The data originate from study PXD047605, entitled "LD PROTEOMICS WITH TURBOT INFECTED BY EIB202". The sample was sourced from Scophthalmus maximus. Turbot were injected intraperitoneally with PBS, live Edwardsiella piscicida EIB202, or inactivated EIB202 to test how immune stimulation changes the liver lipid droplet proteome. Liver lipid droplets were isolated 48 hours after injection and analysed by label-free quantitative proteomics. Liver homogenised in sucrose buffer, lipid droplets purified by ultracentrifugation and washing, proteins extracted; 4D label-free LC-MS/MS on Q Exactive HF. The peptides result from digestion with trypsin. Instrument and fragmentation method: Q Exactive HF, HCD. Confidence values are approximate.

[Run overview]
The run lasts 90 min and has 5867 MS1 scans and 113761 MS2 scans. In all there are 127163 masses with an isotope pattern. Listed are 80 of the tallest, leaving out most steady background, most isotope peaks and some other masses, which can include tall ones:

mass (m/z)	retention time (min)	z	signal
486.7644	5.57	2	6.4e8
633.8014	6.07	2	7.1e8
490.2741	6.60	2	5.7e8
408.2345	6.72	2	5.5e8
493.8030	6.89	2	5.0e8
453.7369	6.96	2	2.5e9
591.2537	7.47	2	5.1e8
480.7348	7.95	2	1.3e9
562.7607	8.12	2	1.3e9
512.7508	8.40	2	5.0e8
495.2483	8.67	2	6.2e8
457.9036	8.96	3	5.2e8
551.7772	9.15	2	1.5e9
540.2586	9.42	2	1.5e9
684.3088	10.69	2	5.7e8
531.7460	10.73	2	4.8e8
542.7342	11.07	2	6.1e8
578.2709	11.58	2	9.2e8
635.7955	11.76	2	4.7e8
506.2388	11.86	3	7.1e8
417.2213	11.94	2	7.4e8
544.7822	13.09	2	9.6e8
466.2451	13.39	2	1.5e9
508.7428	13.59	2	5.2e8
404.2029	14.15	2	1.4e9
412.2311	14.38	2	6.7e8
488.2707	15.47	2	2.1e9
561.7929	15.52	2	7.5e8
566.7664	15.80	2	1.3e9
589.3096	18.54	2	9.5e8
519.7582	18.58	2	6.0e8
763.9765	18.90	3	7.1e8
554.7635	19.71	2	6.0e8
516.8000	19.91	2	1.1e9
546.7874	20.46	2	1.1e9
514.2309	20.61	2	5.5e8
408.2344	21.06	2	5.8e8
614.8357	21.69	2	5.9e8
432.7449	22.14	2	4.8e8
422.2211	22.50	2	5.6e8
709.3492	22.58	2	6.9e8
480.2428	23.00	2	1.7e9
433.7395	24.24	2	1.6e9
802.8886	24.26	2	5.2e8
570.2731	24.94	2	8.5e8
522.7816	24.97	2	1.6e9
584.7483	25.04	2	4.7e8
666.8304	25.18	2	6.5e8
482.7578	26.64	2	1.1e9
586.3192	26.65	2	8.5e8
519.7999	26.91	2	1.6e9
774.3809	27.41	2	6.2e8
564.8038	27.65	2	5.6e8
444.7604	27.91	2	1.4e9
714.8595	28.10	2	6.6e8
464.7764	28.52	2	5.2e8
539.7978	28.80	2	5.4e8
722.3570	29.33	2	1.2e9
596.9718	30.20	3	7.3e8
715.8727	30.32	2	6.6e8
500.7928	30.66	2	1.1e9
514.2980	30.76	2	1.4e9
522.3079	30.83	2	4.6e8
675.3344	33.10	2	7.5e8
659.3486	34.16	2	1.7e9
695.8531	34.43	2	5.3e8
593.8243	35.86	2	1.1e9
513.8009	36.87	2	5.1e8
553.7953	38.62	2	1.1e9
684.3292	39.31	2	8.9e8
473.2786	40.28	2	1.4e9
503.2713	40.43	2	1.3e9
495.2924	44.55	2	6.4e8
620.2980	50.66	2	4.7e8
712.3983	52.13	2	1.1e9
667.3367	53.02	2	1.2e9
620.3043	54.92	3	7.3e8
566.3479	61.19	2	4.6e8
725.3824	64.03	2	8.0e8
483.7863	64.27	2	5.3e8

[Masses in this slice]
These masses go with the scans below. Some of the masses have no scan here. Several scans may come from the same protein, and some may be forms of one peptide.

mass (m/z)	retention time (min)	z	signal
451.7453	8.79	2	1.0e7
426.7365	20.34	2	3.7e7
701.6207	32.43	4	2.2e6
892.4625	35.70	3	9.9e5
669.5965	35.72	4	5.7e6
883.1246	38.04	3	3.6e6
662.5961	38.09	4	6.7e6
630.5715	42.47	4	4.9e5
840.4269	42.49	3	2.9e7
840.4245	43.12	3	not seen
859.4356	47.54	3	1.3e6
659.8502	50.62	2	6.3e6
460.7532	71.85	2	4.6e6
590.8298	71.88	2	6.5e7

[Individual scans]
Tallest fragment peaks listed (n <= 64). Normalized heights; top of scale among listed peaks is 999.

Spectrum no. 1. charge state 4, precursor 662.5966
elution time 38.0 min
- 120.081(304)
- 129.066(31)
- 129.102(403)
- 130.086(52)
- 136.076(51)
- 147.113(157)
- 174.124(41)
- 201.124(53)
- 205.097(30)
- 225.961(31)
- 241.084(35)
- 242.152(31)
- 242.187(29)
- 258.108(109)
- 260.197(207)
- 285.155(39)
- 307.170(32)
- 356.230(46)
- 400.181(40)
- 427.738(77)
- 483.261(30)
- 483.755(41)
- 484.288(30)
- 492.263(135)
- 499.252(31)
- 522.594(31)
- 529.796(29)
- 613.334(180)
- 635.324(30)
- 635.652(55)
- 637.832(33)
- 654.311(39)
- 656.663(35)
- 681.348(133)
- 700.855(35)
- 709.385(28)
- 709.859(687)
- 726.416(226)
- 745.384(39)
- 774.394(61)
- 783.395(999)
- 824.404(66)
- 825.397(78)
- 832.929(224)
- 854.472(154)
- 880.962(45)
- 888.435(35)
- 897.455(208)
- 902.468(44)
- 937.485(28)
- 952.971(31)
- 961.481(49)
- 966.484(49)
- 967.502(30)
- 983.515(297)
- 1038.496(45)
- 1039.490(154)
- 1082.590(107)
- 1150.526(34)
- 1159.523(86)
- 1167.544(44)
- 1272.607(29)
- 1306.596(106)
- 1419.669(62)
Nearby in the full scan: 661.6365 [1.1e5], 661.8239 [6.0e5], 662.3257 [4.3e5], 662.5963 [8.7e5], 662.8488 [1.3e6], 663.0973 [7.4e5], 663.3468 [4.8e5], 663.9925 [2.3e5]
Candidate peptides:
* KVQQELQEVFGSSERPVTTEDLK: 0.99
From: aromatase (SMAX5B_011491, A0A2U9BMZ4)
Ion assignments: F immonium = 120.081 | y1-H2O = 129.102 | y1-NH3 = 130.086 | y1 = 147.113 | internal-VT = 201.124 | internal-FG = 205.097 | internal-LQ = 242.152 | y2-H2O = 242.187 | internal-QE = 258.108 | y2 = 260.197 | b5(2+) = 307.170 | b3 = 356.230 | b7(2+) = 427.738 | b8-H2O(2+) = 483.261 | b8-NH3(2+) = 483.755 | b4 = 484.288 | b8(2+) = 492.263 | internal-QQEL = 499.252 | y14(3+) = 522.594 | y9(2+) = 529.796 | b5 = 613.334 | b11-NH3(2+) = 635.324 | y11(2+) = 637.832 | y12(2+) = 681.348 | y13-H2O(2+) = 700.855 | b6-NH3 = 709.385 | y13(2+) = 709.859 | b6 = 726.416 | y14-H2O(2+) = 774.394 | y14(2+) = 783.395 | y15(2+) = 832.929 | b7 = 854.472 | y16-H2O(2+) = 888.435 | y16(2+) = 897.455 | y17-NH3(2+) = 952.971 | y17(2+) = 961.481 | b8-NH3 = 966.484 | b8 = 983.515 | b9 = 1082.590

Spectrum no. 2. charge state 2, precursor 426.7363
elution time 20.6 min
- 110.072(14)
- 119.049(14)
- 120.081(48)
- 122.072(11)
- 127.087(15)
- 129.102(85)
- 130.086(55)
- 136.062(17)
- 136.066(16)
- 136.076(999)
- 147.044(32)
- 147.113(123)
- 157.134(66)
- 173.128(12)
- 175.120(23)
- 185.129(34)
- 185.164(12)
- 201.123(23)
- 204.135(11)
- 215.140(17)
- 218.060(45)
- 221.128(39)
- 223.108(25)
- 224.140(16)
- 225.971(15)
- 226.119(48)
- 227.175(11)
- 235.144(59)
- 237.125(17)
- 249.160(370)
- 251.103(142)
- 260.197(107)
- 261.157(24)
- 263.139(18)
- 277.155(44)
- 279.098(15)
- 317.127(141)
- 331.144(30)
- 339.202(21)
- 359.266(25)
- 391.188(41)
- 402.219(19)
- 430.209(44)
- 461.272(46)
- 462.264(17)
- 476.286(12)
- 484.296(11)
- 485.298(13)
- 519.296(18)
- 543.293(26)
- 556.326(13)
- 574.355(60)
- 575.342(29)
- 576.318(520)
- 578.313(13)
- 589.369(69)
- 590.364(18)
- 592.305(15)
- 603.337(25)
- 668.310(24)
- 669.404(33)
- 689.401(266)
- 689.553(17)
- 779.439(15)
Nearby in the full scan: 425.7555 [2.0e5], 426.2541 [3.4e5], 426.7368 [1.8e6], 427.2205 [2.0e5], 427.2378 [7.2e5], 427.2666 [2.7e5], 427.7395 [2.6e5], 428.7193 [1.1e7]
Candidate peptides:
* YLGC(cam)VIK: 0.99
From: aromatase (SMAX5B_011491, A0A2U9BMZ4)
Ion assignments: y1-H2O = 129.102 | y1-NH3 = 130.086 | Y immonium = 136.076 | y1 = 147.113 | internal-GC(cam) = 218.060 | a2 = 249.160 | y2 = 260.197 | b2 = 277.155 | internal-GC(cam)V = 317.127 | internal-LGC(cam) = 331.144 | y3 = 359.266 | internal-LGC(cam)V = 430.209 | y4 = 519.296 | y5 = 576.318 | y6 = 689.401

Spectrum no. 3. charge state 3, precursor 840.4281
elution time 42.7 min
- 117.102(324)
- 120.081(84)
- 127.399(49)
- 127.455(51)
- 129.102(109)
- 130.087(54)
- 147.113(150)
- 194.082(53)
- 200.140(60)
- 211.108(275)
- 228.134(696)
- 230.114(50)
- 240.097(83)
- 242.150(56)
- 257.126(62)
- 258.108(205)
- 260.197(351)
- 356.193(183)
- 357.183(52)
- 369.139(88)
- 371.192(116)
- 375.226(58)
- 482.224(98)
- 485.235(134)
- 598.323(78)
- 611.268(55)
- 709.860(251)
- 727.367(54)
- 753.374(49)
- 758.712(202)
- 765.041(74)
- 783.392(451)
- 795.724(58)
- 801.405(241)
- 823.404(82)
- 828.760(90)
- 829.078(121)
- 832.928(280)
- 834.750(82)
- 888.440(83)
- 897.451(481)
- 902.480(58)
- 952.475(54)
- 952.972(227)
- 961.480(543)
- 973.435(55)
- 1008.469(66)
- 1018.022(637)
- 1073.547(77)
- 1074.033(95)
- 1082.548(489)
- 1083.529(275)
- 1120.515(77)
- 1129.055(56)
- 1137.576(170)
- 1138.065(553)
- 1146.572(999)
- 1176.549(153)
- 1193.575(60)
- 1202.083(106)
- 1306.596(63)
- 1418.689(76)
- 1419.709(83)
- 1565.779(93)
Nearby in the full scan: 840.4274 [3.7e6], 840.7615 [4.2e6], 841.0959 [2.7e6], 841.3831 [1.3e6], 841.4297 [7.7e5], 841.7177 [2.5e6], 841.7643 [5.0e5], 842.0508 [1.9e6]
Compared with scan 1, the neutral mass is about 128.09 Da lighter. Shared peaks include that scan's y1, y2, y13(2+), y14(2+), y15(2+), y16(2+) and y17(2+). Moved by the same mass: that scan's b3 to 228.134 (b2 here), b4 to 356.193 (b3 here), b5 to 485.235 (b4 here), b6 to 598.323 (b5 here).
Candidate peptides:
* VQQELQEVFGSSERPVTTEDLK: 0.99
From: aromatase (SMAX5B_011491, A0A2U9BMZ4)
Ion assignments: F immonium = 120.081 | y1-H2O = 129.102 | y1-NH3 = 130.087 | y1 = 147.113 | a2 = 200.140 | b2-NH3 = 211.108 | b2 = 228.134 | internal-QE-CO = 230.114 | internal-QE-H2O = 240.097 | internal-LQ = 242.150 | internal-QQ = 257.126 | internal-QE = 258.108 | y2 = 260.197 | b3 = 356.193 | internal-QEL = 371.192 | y3 = 375.226 | b4 = 485.235 | b5 = 598.323 | y13(2+) = 709.860 | y14(2+) = 783.392 | y15(2+) = 832.928 | parent-NH3(3+) = 834.750 | y16-H2O(2+) = 888.440 | y16(2+) = 897.451 | y8 = 902.480 | y17-H2O(2+) = 952.475 | y17-NH3(2+) = 952.972 | y17(2+) = 961.480 | y18(2+) = 1018.022 | y19-H2O(2+) = 1073.547 | y19-NH3(2+) = 1074.033 | y19(2+) = 1082.548 | y20-H2O(2+) = 1137.576 | y20-NH3(2+) = 1138.065 | y20(2+) = 1146.572 | y21-NH3(2+) = 1202.083 | y14 = 1565.779

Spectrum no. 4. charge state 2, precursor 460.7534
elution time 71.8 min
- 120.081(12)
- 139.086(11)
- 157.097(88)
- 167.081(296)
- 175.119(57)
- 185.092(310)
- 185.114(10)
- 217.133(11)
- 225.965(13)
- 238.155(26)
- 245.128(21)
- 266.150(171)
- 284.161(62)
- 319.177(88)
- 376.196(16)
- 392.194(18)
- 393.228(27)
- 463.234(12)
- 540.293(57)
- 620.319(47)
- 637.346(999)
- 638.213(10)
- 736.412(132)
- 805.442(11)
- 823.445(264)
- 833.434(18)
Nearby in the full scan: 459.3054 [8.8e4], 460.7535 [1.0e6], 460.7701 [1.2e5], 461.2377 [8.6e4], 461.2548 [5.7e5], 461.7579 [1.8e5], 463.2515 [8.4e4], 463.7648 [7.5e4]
Candidate peptides:
* PSVPFFAR: 0.99
From: aromatase (SMAX5B_011491, A0A2U9BMZ4)
Ion assignments: F immonium = 120.081 | a2 = 157.097 | b2-H2O = 167.081 | y1 = 175.119 | b2 = 185.092 | internal-PF-CO = 217.133 | internal-PF = 245.128 | b3-H2O = 266.150 | b3 = 284.161 | y5(2+) = 319.177 | y3-NH3 = 376.196 | internal-PFF = 392.194 | y3 = 393.228 | internal-PFFA = 463.234 | y4 = 540.293 | y5-NH3 = 620.319 | y5 = 637.346 | y6 = 736.412 | y7-H2O = 805.442 | y7 = 823.445

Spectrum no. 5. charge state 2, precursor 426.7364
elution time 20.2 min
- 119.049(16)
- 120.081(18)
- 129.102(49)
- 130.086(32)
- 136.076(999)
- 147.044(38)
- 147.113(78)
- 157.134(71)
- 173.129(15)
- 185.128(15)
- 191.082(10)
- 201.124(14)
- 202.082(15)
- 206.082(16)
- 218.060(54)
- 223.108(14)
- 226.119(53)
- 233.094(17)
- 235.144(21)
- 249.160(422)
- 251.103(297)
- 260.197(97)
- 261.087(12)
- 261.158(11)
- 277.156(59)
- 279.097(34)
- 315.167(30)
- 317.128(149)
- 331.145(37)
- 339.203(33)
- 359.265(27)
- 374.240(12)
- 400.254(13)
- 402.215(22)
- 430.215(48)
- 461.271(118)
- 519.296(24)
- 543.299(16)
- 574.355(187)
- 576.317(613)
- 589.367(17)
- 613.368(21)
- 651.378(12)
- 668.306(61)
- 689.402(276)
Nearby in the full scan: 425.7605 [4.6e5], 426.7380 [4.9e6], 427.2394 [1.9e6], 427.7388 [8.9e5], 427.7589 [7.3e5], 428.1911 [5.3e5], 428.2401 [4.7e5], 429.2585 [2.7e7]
The same precursor as scan 2 and at about the same time. The peaks in common include that scan's b2, y1, y2, y3, y4, y5 and y6.
Candidate peptides:
* YLGC(cam)VIK: 0.99
From: aromatase (SMAX5B_011491, A0A2U9BMZ4)
Ion assignments: y1-H2O = 129.102 | y1-NH3 = 130.086 | Y immonium = 136.076 | y1 = 147.113 | internal-GC(cam) = 218.060 | a2 = 249.160 | y2 = 260.197 | b2 = 277.156 | internal-GC(cam)V = 317.128 | internal-LGC(cam) = 331.145 | y3 = 359.265 | internal-LGC(cam)V = 430.215 | y4 = 519.296 | y5 = 576.317 | y6 = 689.402

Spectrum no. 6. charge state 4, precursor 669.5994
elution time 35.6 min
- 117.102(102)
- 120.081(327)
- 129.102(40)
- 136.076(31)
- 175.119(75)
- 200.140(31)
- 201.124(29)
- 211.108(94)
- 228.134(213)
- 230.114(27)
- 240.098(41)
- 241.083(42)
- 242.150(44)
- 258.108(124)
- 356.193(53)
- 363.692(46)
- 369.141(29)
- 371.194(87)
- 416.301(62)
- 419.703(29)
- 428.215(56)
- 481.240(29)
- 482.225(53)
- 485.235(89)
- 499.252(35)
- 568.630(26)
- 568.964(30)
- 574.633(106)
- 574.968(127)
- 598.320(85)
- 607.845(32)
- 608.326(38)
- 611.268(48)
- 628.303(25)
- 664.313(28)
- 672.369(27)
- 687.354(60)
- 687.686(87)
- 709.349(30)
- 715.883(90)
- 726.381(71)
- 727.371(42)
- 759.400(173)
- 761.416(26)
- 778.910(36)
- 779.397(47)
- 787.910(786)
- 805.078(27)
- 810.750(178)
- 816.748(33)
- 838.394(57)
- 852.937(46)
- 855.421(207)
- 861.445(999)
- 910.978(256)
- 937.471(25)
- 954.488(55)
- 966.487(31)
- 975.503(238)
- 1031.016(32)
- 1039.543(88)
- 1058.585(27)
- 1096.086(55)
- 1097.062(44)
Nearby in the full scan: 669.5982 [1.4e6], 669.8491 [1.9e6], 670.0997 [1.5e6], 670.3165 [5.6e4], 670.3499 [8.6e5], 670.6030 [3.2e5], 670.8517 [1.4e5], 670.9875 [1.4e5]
Against scan 3, this peptide measures about 156.11 Da heavier. The peaks in common include that scan's b2, b3, b4 and b5. Moved by the same mass, divided by the ion's charge: that scan's y2 to 416.301 (y3 here), y8 to 1058.585 (y9 here), y13(2+) to 787.910 (y14(2+) here), y14(2+) to 861.445 (y15(2+) here), y15(2+) to 910.978 (y16(2+) here).
Candidate peptides:
* VQQELQEVFGSSERPVTTEDLKR: 0.99
From: aromatase (SMAX5B_011491, A0A2U9BMZ4)
Ion assignments: F immonium = 120.081 | y1 = 175.119 | a2 = 200.140 | internal-VT = 201.124 | b2-NH3 = 211.108 | b2 = 228.134 | internal-QE-CO = 230.114 | internal-QE-H2O = 240.098 | internal-LQ = 242.150 | internal-QE = 258.108 | b3 = 356.193 | internal-QEL = 371.194 | y3 = 416.301 | b4 = 485.235 | internal-QQEL = 499.252 | y15(3+) = 574.633 | y15(3+) iso1 = 574.968 | b5 = 598.320 | y10(2+) = 607.845 | y11(2+) = 672.369 | b6-NH3 = 709.349 | y12(2+) = 715.883 | b6 = 726.381 | y13(2+) = 759.400 | y6 = 761.416 | y14-H2O(2+) = 778.910 | y14-NH3(2+) = 779.397 | y14(2+) = 787.910 | y21(3+) = 816.748 | b7-NH3 = 838.394 | y15-NH3(2+) = 852.937 | b7 = 855.421 | y15(2+) = 861.445 | y16(2+) = 910.978 | b8-NH3 = 937.471 | b8 = 954.488 | y17-H2O(2+) = 966.487 | y17(2+) = 975.503 | y18-NH3(2+) = 1031.016 | y9 = 1058.585

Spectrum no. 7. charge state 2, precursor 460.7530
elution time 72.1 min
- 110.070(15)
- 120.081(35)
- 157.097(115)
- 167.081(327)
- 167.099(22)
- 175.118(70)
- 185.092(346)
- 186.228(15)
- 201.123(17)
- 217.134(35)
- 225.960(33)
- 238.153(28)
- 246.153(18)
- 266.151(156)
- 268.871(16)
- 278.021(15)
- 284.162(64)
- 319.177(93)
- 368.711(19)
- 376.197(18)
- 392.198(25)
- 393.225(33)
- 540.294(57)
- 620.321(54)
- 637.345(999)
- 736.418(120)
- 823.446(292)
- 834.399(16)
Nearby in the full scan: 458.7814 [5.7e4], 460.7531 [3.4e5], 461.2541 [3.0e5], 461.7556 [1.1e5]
The same precursor as scan 4 and at about the same time. Shared peaks include that scan's b3, y1, y3, y4, y5, y5(2+), y6 and y7.
Candidate peptides:
* PSVPFFAR: 0.99
From: aromatase (SMAX5B_011491, A0A2U9BMZ4)
Ion assignments: F immonium = 120.081 | a2 = 157.097 | b2-H2O = 167.081 | y1 = 175.118 | b2 = 185.092 | y2 = 246.153 | b3-H2O = 266.151 | b3 = 284.162 | y5(2+) = 319.177 | y6(2+) = 368.711 | y3-NH3 = 376.197 | internal-PFF = 392.198 | y3 = 393.225 | y4 = 540.294 | y5-NH3 = 620.321 | y5 = 637.345 | y6 = 736.418 | y7 = 823.446

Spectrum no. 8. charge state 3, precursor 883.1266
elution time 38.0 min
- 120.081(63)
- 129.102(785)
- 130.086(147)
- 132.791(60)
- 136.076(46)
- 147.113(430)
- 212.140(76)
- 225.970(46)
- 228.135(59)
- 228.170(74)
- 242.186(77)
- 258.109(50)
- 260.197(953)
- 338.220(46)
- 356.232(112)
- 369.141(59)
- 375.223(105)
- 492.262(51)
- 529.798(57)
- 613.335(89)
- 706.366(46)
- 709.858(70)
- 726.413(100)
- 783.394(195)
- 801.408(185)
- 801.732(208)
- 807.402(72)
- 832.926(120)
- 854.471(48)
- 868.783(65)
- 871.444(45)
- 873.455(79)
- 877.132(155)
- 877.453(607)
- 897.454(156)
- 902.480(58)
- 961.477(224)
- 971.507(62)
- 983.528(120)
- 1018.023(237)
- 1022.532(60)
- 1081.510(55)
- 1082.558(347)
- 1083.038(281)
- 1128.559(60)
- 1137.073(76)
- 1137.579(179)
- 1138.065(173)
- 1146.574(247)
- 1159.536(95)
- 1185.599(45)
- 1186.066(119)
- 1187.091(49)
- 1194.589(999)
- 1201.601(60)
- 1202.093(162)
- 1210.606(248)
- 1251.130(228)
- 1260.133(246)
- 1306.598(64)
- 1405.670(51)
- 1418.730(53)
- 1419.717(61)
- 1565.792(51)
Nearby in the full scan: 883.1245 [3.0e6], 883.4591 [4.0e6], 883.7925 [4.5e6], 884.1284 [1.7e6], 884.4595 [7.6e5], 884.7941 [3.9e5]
The same neutral mass as scan 1, in a different charge state and at about the same time. The peaks in common include that scan's y1, y2, y9(2+), y13(2+), y14(2+), y15(2+), y16(2+) and y17(2+).
Candidate peptides:
* KVQQELQEVFGSSERPVTTEDLK: 0.99
From: aromatase (SMAX5B_011491, A0A2U9BMZ4)
Ion assignments: F immonium = 120.081 | y1-H2O = 129.102 | y1-NH3 = 130.086 | y1 = 147.113 | internal-VQ = 228.135 | b2 = 228.170 | y2-H2O = 242.186 | internal-QE = 258.109 | y2 = 260.197 | b3-H2O = 338.220 | b3 = 356.232 | y3 = 375.223 | b8(2+) = 492.262 | y9(2+) = 529.798 | b5 = 613.335 | y6 = 706.366 | y13(2+) = 709.858 | b6 = 726.413 | y14(2+) = 783.394 | y21(3+) = 807.402 | y15(2+) = 832.926 | b7 = 854.471 | b15(2+) = 873.455 | parent-H2O(3+) = 877.132 | parent-NH3(3+) = 877.453 | y16(2+) = 897.454 | y8 = 902.480 | y17(2+) = 961.477 | b17(2+) = 971.507 | b8 = 983.528 | y18(2+) = 1018.023 | y19(2+) = 1082.558 | b20-NH3(2+) = 1128.559 | b20(2+) = 1137.073 | y20-H2O(2+) = 1137.579 | y20-NH3(2+) = 1138.065 | y20(2+) = 1146.574 | b21-H2O(2+) = 1185.599 | b21-NH3(2+) = 1186.066 | b21(2+) = 1194.589 | y21-H2O(2+) = 1201.601 | y21-NH3(2+) = 1202.093 | y21(2+) = 1210.606 | b22(2+) = 1251.130 | y22(2+) = 1260.133 | y13 = 1418.730 | y14 = 1565.792

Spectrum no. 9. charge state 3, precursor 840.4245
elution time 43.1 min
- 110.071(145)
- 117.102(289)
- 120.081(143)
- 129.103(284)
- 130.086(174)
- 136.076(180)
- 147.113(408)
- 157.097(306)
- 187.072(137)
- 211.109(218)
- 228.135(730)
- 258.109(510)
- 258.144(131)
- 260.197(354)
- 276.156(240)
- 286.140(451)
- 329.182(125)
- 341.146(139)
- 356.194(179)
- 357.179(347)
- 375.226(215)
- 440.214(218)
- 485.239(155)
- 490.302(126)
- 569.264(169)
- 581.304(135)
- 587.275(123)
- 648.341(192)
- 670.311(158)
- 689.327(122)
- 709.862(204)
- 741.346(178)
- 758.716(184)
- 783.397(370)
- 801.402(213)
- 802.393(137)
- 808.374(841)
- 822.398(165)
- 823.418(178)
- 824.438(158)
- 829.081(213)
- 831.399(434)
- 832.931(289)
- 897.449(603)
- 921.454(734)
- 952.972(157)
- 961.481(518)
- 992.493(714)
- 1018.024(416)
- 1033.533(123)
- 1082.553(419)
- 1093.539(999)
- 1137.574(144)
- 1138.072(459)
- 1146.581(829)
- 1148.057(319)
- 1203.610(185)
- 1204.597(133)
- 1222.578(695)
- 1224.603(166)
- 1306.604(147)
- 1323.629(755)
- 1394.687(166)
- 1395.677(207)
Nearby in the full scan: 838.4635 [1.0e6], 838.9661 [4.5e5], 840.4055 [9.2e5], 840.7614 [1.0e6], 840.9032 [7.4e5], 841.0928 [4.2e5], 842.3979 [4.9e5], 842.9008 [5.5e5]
The same precursor as scan 3 and at about the same time. Shared peaks include scan 3's y13(2+), y14(2+), y15(2+), y16(2+), y17(2+), y18(2+), y19(2+) and y20(2+).
Candidate peptides:
* VQQELQEVFGSSERPVTTEDLK: 0.99
From: aromatase (SMAX5B_011491, A0A2U9BMZ4)
Ion assignments: F immonium = 120.081 | y1-H2O = 129.103 | y1-NH3 = 130.086 | y1 = 147.113 | b2-NH3 = 211.109 | b2 = 228.135 | y2 = 260.197 | b3 = 356.194 | internal-QEV = 357.179 | y3 = 375.226 | b4 = 485.239 | b5-NH3 = 581.304 | y13(2+) = 709.862 | y14(2+) = 783.397 | y15(2+) = 832.931 | y16(2+) = 897.449 | y17-NH3(2+) = 952.972 | y17(2+) = 961.481 | y18(2+) = 1018.024 | y19(2+) = 1082.553 | y20-H2O(2+) = 1137.574 | y20-NH3(2+) = 1138.072 | y20(2+) = 1146.581

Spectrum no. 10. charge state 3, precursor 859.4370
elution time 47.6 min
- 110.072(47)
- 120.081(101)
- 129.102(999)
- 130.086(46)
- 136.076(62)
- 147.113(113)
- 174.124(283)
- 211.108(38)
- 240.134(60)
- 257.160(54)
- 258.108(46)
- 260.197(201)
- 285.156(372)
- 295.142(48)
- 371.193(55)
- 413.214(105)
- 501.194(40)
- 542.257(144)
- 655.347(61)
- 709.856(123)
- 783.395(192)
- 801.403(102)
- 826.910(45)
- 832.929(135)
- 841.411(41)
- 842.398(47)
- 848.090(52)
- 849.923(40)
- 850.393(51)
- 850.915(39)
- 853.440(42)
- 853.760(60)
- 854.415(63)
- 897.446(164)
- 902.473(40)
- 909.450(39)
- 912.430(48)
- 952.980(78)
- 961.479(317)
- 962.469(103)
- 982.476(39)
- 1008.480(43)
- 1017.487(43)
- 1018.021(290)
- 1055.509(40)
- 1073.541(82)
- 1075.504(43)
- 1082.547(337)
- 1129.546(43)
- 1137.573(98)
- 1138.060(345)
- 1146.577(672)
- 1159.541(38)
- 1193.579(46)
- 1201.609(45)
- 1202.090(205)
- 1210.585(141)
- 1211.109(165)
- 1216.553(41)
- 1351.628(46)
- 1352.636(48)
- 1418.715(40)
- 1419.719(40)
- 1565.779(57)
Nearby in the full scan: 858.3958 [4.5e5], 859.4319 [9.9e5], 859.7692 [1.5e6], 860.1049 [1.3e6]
Relative to scan 3, this peptide measures about 57.03 Da heavier. The peaks in common include scan 3's y13(2+), y14, y15(2+), y16(2+), y17(2+), y18(2+), y19(2+) and y20(2+). Moved by the same mass: that scan's b2 to 285.156, b3 to 413.214, b4 to 542.257, b5 to 655.347.
Candidate peptides:
* (cam)-VQQELQEVFGSSERPVTTEDLK: 0.85
From: aromatase (SMAX5B_011491, A0A2U9BMZ4)
Ion assignments: F immonium = 120.081 | a1 = 129.102 | y1-NH3 = 130.086 | y1 = 147.113 | a2 = 257.160 | internal-QE = 258.108 | y2 = 260.197 | b2 = 285.156 | internal-QEL = 371.193 | b3 = 413.214 | b4 = 542.257 | b5 = 655.347 | y13(2+) = 709.856 | b6 = 783.395 | y15(2+) = 832.929 | parent-H2O(3+) = 853.440 | parent-NH3(3+) = 853.760 | y16(2+) = 897.446 | y8 = 902.473 | b7 = 912.430 | y17(2+) = 961.479 | y18(2+) = 1018.021 | y19-H2O(2+) = 1073.541 | y19(2+) = 1082.547 | y20-H2O(2+) = 1137.573 | y20-NH3(2+) = 1138.060 | y20(2+) = 1146.577 | y21-H2O(2+) = 1201.609 | y21-NH3(2+) = 1202.090 | y21(2+) = 1210.585 | y13 = 1418.715 | y13 iso1 = 1419.719 | y14 = 1565.779

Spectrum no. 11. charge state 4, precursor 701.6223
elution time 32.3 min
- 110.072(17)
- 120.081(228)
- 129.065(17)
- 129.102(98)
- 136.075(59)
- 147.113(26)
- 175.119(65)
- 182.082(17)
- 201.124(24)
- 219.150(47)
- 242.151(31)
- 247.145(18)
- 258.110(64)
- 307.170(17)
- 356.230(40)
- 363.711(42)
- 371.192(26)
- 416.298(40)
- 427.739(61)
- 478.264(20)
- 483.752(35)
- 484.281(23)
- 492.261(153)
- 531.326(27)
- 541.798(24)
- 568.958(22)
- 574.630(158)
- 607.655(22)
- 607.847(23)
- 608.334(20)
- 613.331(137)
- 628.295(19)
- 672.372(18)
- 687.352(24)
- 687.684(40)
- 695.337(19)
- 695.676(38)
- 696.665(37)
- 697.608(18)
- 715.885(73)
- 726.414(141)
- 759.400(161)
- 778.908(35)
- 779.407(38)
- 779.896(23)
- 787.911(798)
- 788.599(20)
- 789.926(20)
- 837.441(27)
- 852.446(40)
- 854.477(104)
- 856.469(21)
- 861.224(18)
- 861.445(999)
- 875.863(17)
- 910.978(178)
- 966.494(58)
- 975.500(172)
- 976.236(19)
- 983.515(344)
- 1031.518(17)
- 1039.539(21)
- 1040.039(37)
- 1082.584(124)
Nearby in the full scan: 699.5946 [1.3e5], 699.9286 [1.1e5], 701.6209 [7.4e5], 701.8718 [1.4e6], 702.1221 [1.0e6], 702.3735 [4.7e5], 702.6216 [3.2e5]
Relative to scan 6, this peptide measures about 128.09 Da heavier. Recurring here: scan 6's y11(2+), y12(2+), y13(2+), y14(2+), y15(2+), y15(3+), y16(2+) and y17(2+). Shifted by that mass: scan 6's b2 to 356.230 (b3 here), b4 to 613.331 (b5 here), b5 to 726.414 (b6 here), b6 to 854.477 (b7 here), b7 to 983.515 (b8 here).
Candidate peptides:
* KVQQELQEVFGSSERPVTTEDLKR: 0.99
From: aromatase (SMAX5B_011491, A0A2U9BMZ4)
Ion assignments: F immonium = 120.081 | y1 = 175.119 | internal-VT = 201.124 | internal-VF-CO = 219.150 | internal-LQ = 242.151 | internal-VF = 247.145 | internal-QE = 258.110 | b5(2+) = 307.170 | b3 = 356.230 | b6(2+) = 363.711 | internal-QEL = 371.192 | y3 = 416.298 | b7(2+) = 427.739 | b8-NH3(2+) = 483.752 | b8(2+) = 492.261 | y4 = 531.326 | b9(2+) = 541.798 | y15(3+) = 574.630 | y16(3+) = 607.655 | y10(2+) = 607.847 | b5 = 613.331 | y11(2+) = 672.372 | b12(2+) = 687.352 | y12(2+) = 715.885 | b6 = 726.414 | y13(2+) = 759.400 | y14-H2O(2+) = 778.908 | y14-H2O(2+) iso1 = 779.407 | y14(2+) = 787.911 | b7-NH3 = 837.441 | y15-H2O(2+) = 852.446 | b7 = 854.477 | y15(2+) = 861.445 | y16(2+) = 910.978 | b8-NH3 = 966.494 | y17(2+) = 975.500 | b8 = 983.515 | y18(2+) = 1039.539 | y18(2+) iso1 = 1040.039 | b9 = 1082.584

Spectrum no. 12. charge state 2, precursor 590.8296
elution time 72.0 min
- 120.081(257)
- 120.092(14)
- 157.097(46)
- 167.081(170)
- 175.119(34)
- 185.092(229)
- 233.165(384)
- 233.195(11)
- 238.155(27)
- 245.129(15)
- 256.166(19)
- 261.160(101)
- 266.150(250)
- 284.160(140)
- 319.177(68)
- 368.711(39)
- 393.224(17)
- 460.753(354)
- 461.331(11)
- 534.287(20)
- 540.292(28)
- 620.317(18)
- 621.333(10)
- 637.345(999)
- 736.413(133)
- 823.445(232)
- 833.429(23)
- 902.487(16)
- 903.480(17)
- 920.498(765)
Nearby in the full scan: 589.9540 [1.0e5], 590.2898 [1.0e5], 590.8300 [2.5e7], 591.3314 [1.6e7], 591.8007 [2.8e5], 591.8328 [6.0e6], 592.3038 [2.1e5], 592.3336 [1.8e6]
Against scan 4, this peptide measures about 260.15 Da heavier. Shared peaks include that scan's y1, y3, y4, y5, y5(2+), y6 and y7.
Candidate peptides:
* LFPSVPFFAR: 0.99
From: aromatase (SMAX5B_011491, A0A2U9BMZ4)
Ion assignments: F immonium = 120.081 | internal-PS-CO = 157.097 | internal-PS-H2O = 167.081 | y1 = 175.119 | internal-PS = 185.092 | a2 = 233.165 | internal-FP = 245.129 | b2 = 261.160 | internal-PSV-H2O = 266.150 | internal-PSV = 284.160 | y5(2+) = 319.177 | y6(2+) = 368.711 | y3 = 393.224 | y8(2+) = 460.753 | y9(2+) = 534.287 | y4 = 540.292 | y5-NH3 = 620.317 | y5 = 637.345 | y6 = 736.413 | y7 = 823.445 | y8-H2O = 902.487 | y8-NH3 = 903.480 | y8 = 920.498

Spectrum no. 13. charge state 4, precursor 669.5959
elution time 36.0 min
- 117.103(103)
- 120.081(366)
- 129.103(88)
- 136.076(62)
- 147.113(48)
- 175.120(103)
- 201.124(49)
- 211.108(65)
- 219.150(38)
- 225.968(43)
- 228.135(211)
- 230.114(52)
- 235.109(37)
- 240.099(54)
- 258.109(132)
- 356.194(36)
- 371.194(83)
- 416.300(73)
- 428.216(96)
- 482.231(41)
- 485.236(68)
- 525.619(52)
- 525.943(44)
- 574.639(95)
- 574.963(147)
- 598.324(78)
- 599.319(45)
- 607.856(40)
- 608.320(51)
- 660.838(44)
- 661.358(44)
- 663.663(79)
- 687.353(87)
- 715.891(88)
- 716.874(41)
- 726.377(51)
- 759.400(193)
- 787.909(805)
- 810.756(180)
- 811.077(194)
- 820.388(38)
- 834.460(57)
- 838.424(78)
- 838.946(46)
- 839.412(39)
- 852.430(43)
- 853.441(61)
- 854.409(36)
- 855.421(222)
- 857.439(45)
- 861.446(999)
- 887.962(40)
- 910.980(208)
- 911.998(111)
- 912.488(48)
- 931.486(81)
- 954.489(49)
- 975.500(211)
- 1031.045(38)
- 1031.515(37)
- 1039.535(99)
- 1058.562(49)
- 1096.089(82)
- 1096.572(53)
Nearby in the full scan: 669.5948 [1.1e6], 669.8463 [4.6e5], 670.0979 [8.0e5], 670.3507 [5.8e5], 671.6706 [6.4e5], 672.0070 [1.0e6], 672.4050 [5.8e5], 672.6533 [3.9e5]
Same precursor as scan 6 and at about the same time. Recurring here: scan 6's y10(2+), y12(2+), y13(2+), y14(2+), y15(2+), y15(3+), y16(2+) and y17(2+).
Candidate peptides:
* VQQELQEVFGSSERPVTTEDLKR: 0.99
From: aromatase (SMAX5B_011491, A0A2U9BMZ4)
Ion assignments: F immonium = 120.081 | y1 = 175.120 | internal-VT = 201.124 | b2-NH3 = 211.108 | b2 = 228.135 | internal-QE-CO = 230.114 | internal-QE-H2O = 240.099 | internal-QE = 258.109 | b3 = 356.194 | internal-QEL = 371.194 | y3 = 416.300 | b4 = 485.236 | y14(3+) = 525.619 | y15(3+) = 574.639 | b5 = 598.324 | y10(2+) = 607.856 | y12(2+) = 715.891 | b6 = 726.377 | y13(2+) = 759.400 | y14(2+) = 787.909 | y15-H2O(2+) = 852.430 | b7 = 855.421 | y15(2+) = 861.446 | y16(2+) = 910.980 | b8 = 954.489 | y17(2+) = 975.500 | y18(2+) = 1039.535 | y19(2+) = 1096.089

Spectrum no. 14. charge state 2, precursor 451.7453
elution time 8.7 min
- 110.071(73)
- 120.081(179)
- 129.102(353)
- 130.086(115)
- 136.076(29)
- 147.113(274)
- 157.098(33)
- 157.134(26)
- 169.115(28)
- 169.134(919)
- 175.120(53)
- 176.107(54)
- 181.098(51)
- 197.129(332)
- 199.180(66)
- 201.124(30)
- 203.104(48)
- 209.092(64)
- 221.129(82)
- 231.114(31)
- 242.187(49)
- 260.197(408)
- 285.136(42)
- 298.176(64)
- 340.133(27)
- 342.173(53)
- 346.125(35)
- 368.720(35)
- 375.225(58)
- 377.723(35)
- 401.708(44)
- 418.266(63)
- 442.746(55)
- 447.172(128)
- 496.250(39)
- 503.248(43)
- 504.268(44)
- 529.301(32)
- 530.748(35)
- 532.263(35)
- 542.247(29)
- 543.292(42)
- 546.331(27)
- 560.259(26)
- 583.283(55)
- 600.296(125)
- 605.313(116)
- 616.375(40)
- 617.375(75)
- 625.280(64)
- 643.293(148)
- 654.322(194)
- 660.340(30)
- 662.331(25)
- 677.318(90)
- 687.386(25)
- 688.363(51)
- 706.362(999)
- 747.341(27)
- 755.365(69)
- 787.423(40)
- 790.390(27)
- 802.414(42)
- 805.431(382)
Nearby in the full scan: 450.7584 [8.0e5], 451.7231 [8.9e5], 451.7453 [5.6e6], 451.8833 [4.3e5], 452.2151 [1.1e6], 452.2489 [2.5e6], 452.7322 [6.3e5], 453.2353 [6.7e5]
Compared with scan 9, the neutral mass is about 1616.78 Da lighter. Shared peaks include that scan's y1, y2 and y3.
Candidate peptides:
* PVTTEDLK: 0.99
From: aromatase (SMAX5B_011491, A0A2U9BMZ4)
Ion assignments: y1-H2O = 129.102 | y1-NH3 = 130.086 | y1 = 147.113 | a2 = 169.134 | b2 = 197.129 | internal-VT = 201.124 | internal-TT = 203.104 | y2-H2O = 242.187 | y2 = 260.197 | b3 = 298.176 | internal-TED = 346.125 | y3 = 375.225 | internal-TTED = 447.172 | y4 = 504.268 | y5 = 605.313 | b6-H2O = 625.280 | b6 = 643.293 | y6 = 706.362 | y7-H2O = 787.423 | y7 = 805.431

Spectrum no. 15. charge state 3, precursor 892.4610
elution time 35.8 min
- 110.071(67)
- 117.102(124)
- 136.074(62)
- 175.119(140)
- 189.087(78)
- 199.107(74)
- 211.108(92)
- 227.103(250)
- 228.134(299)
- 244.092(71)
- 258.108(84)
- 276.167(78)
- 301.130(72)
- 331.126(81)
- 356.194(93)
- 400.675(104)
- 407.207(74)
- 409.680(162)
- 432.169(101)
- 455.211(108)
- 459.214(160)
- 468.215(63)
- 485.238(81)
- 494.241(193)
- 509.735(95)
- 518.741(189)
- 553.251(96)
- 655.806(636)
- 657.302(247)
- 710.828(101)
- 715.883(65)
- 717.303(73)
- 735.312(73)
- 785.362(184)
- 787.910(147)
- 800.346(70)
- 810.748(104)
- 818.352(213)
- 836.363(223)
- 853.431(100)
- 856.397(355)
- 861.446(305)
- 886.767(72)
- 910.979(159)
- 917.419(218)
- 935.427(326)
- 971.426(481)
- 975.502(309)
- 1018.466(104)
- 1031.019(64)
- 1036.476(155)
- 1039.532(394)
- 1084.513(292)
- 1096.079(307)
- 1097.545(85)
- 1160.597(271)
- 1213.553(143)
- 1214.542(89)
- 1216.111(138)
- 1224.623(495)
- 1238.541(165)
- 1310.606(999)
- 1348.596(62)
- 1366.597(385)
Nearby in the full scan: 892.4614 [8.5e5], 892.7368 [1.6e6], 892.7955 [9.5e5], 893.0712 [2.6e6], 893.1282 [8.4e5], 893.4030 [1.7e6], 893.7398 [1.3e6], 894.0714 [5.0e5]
Same neutral mass as scan 13, at another charge and at about the same time. Recurring here: scan 13's y1, y12(2+), y14(2+), y15(2+), y16(2+), y17(2+), y18(2+) and y19(2+).
Candidate peptides:
* VQQELQEVFGSSERPVTTEDLKR: 0.90
From: aromatase (SMAX5B_011491, A0A2U9BMZ4)
Ion assignments: y1 = 175.119 | b2-NH3 = 211.108 | b2 = 228.134 | b3 = 356.194 | b4-NH3 = 468.215 | b4 = 485.238 | y12(2+) = 715.883 | y14(2+) = 787.910 | y15(2+) = 861.446 | y16(2+) = 910.979 | y17(2+) = 975.502 | y18-NH3(2+) = 1031.019 | y18(2+) = 1039.532 | y19(2+) = 1096.079 | y20(2+) = 1160.597 | y21-NH3(2+) = 1216.111 | y21(2+) = 1224.623
Probable second peptide in the scan: HYTMTTTVTSDQPELDAQYSMTR/3 at m/z 892.74, with y2 = 276.167 | b2 = 301.130 | y3 = 407.207 | y4 = 494.241 | y5 = 657.302 | b6 = 735.312 | y6 = 785.362 | b7 = 836.363 | y7 = 856.397 | b8 = 935.427 | y8 = 971.426 | b9 = 1036.476 | y9 = 1084.513 | y10 = 1213.553 | b11 = 1238.541 | y11 = 1310.606 | b12 = 1366.597

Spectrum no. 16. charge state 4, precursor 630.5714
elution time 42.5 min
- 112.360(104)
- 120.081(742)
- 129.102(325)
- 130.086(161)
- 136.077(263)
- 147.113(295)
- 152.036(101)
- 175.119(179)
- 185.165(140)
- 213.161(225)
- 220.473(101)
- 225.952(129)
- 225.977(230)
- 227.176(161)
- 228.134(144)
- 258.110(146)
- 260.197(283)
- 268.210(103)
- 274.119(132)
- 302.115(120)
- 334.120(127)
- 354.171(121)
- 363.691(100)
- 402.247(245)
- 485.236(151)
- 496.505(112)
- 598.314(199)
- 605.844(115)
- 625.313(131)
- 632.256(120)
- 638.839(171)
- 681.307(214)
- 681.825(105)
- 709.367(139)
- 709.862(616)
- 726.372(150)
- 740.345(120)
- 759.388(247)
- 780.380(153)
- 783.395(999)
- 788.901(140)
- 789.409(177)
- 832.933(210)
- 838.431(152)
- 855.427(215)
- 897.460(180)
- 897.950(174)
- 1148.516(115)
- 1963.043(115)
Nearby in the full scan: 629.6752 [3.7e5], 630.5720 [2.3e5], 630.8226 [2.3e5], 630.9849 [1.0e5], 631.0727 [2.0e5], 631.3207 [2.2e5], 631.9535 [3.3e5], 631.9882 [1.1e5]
The same neutral mass as scan 9, at another charge. Recurring here: that scan's b2, b4, y1, y2, y13(2+), y14(2+), y15(2+) and y16(2+).
Candidate peptides:
* VQQELQEVFGSSERPVTTEDLK: 0.90
From: aromatase (SMAX5B_011491, A0A2U9BMZ4)
Ion assignments: F immonium = 120.081 | y1-H2O = 129.102 | y1-NH3 = 130.086 | y1 = 147.113 | b2 = 228.134 | internal-QE = 258.110 | y2 = 260.197 | b4 = 485.236 | b5 = 598.314 | y13(2+) = 709.862 | b6 = 726.372 | y14(2+) = 783.395 | y15(2+) = 832.933 | b7 = 855.427 | y16(2+) = 897.460

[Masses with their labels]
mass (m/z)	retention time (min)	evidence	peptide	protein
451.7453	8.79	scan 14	PVTTEDLK	aromatase (A0A2U9BMZ4)
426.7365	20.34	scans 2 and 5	YLGC(cam)VIK	aromatase (A0A2U9BMZ4)
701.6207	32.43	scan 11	KVQQELQEVFGSSERPVTTEDLKR	aromatase (A0A2U9BMZ4)
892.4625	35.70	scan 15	VQQELQEVFGSSERPVTTEDLKR	aromatase (A0A2U9BMZ4)
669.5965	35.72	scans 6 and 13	VQQELQEVFGSSERPVTTEDLKR	aromatase (A0A2U9BMZ4)
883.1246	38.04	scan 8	KVQQELQEVFGSSERPVTTEDLK	aromatase (A0A2U9BMZ4)
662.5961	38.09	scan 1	KVQQELQEVFGSSERPVTTEDLK	aromatase (A0A2U9BMZ4)
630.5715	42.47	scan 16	VQQELQEVFGSSERPVTTEDLK	aromatase (A0A2U9BMZ4)
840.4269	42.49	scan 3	VQQELQEVFGSSERPVTTEDLK	aromatase (A0A2U9BMZ4)
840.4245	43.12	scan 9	VQQELQEVFGSSERPVTTEDLK	aromatase (A0A2U9BMZ4)
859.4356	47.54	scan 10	(cam)-VQQELQEVFGSSERPVTTEDLK	aromatase (A0A2U9BMZ4)
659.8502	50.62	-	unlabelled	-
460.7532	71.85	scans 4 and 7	PSVPFFAR	aromatase (A0A2U9BMZ4)
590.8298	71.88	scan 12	LFPSVPFFAR	aromatase (A0A2U9BMZ4)

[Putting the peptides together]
- Scans 1, 2, 3, 4, 5, 6, 7, 8, 9, 10, 11, 12, 13, 14, 15 and 16: 8 peptides of aromatase (SMAX5B_011491, A0A2U9BMZ4). These scans cover residues 343-366, 369-375 and 380-389 of its 540 residues.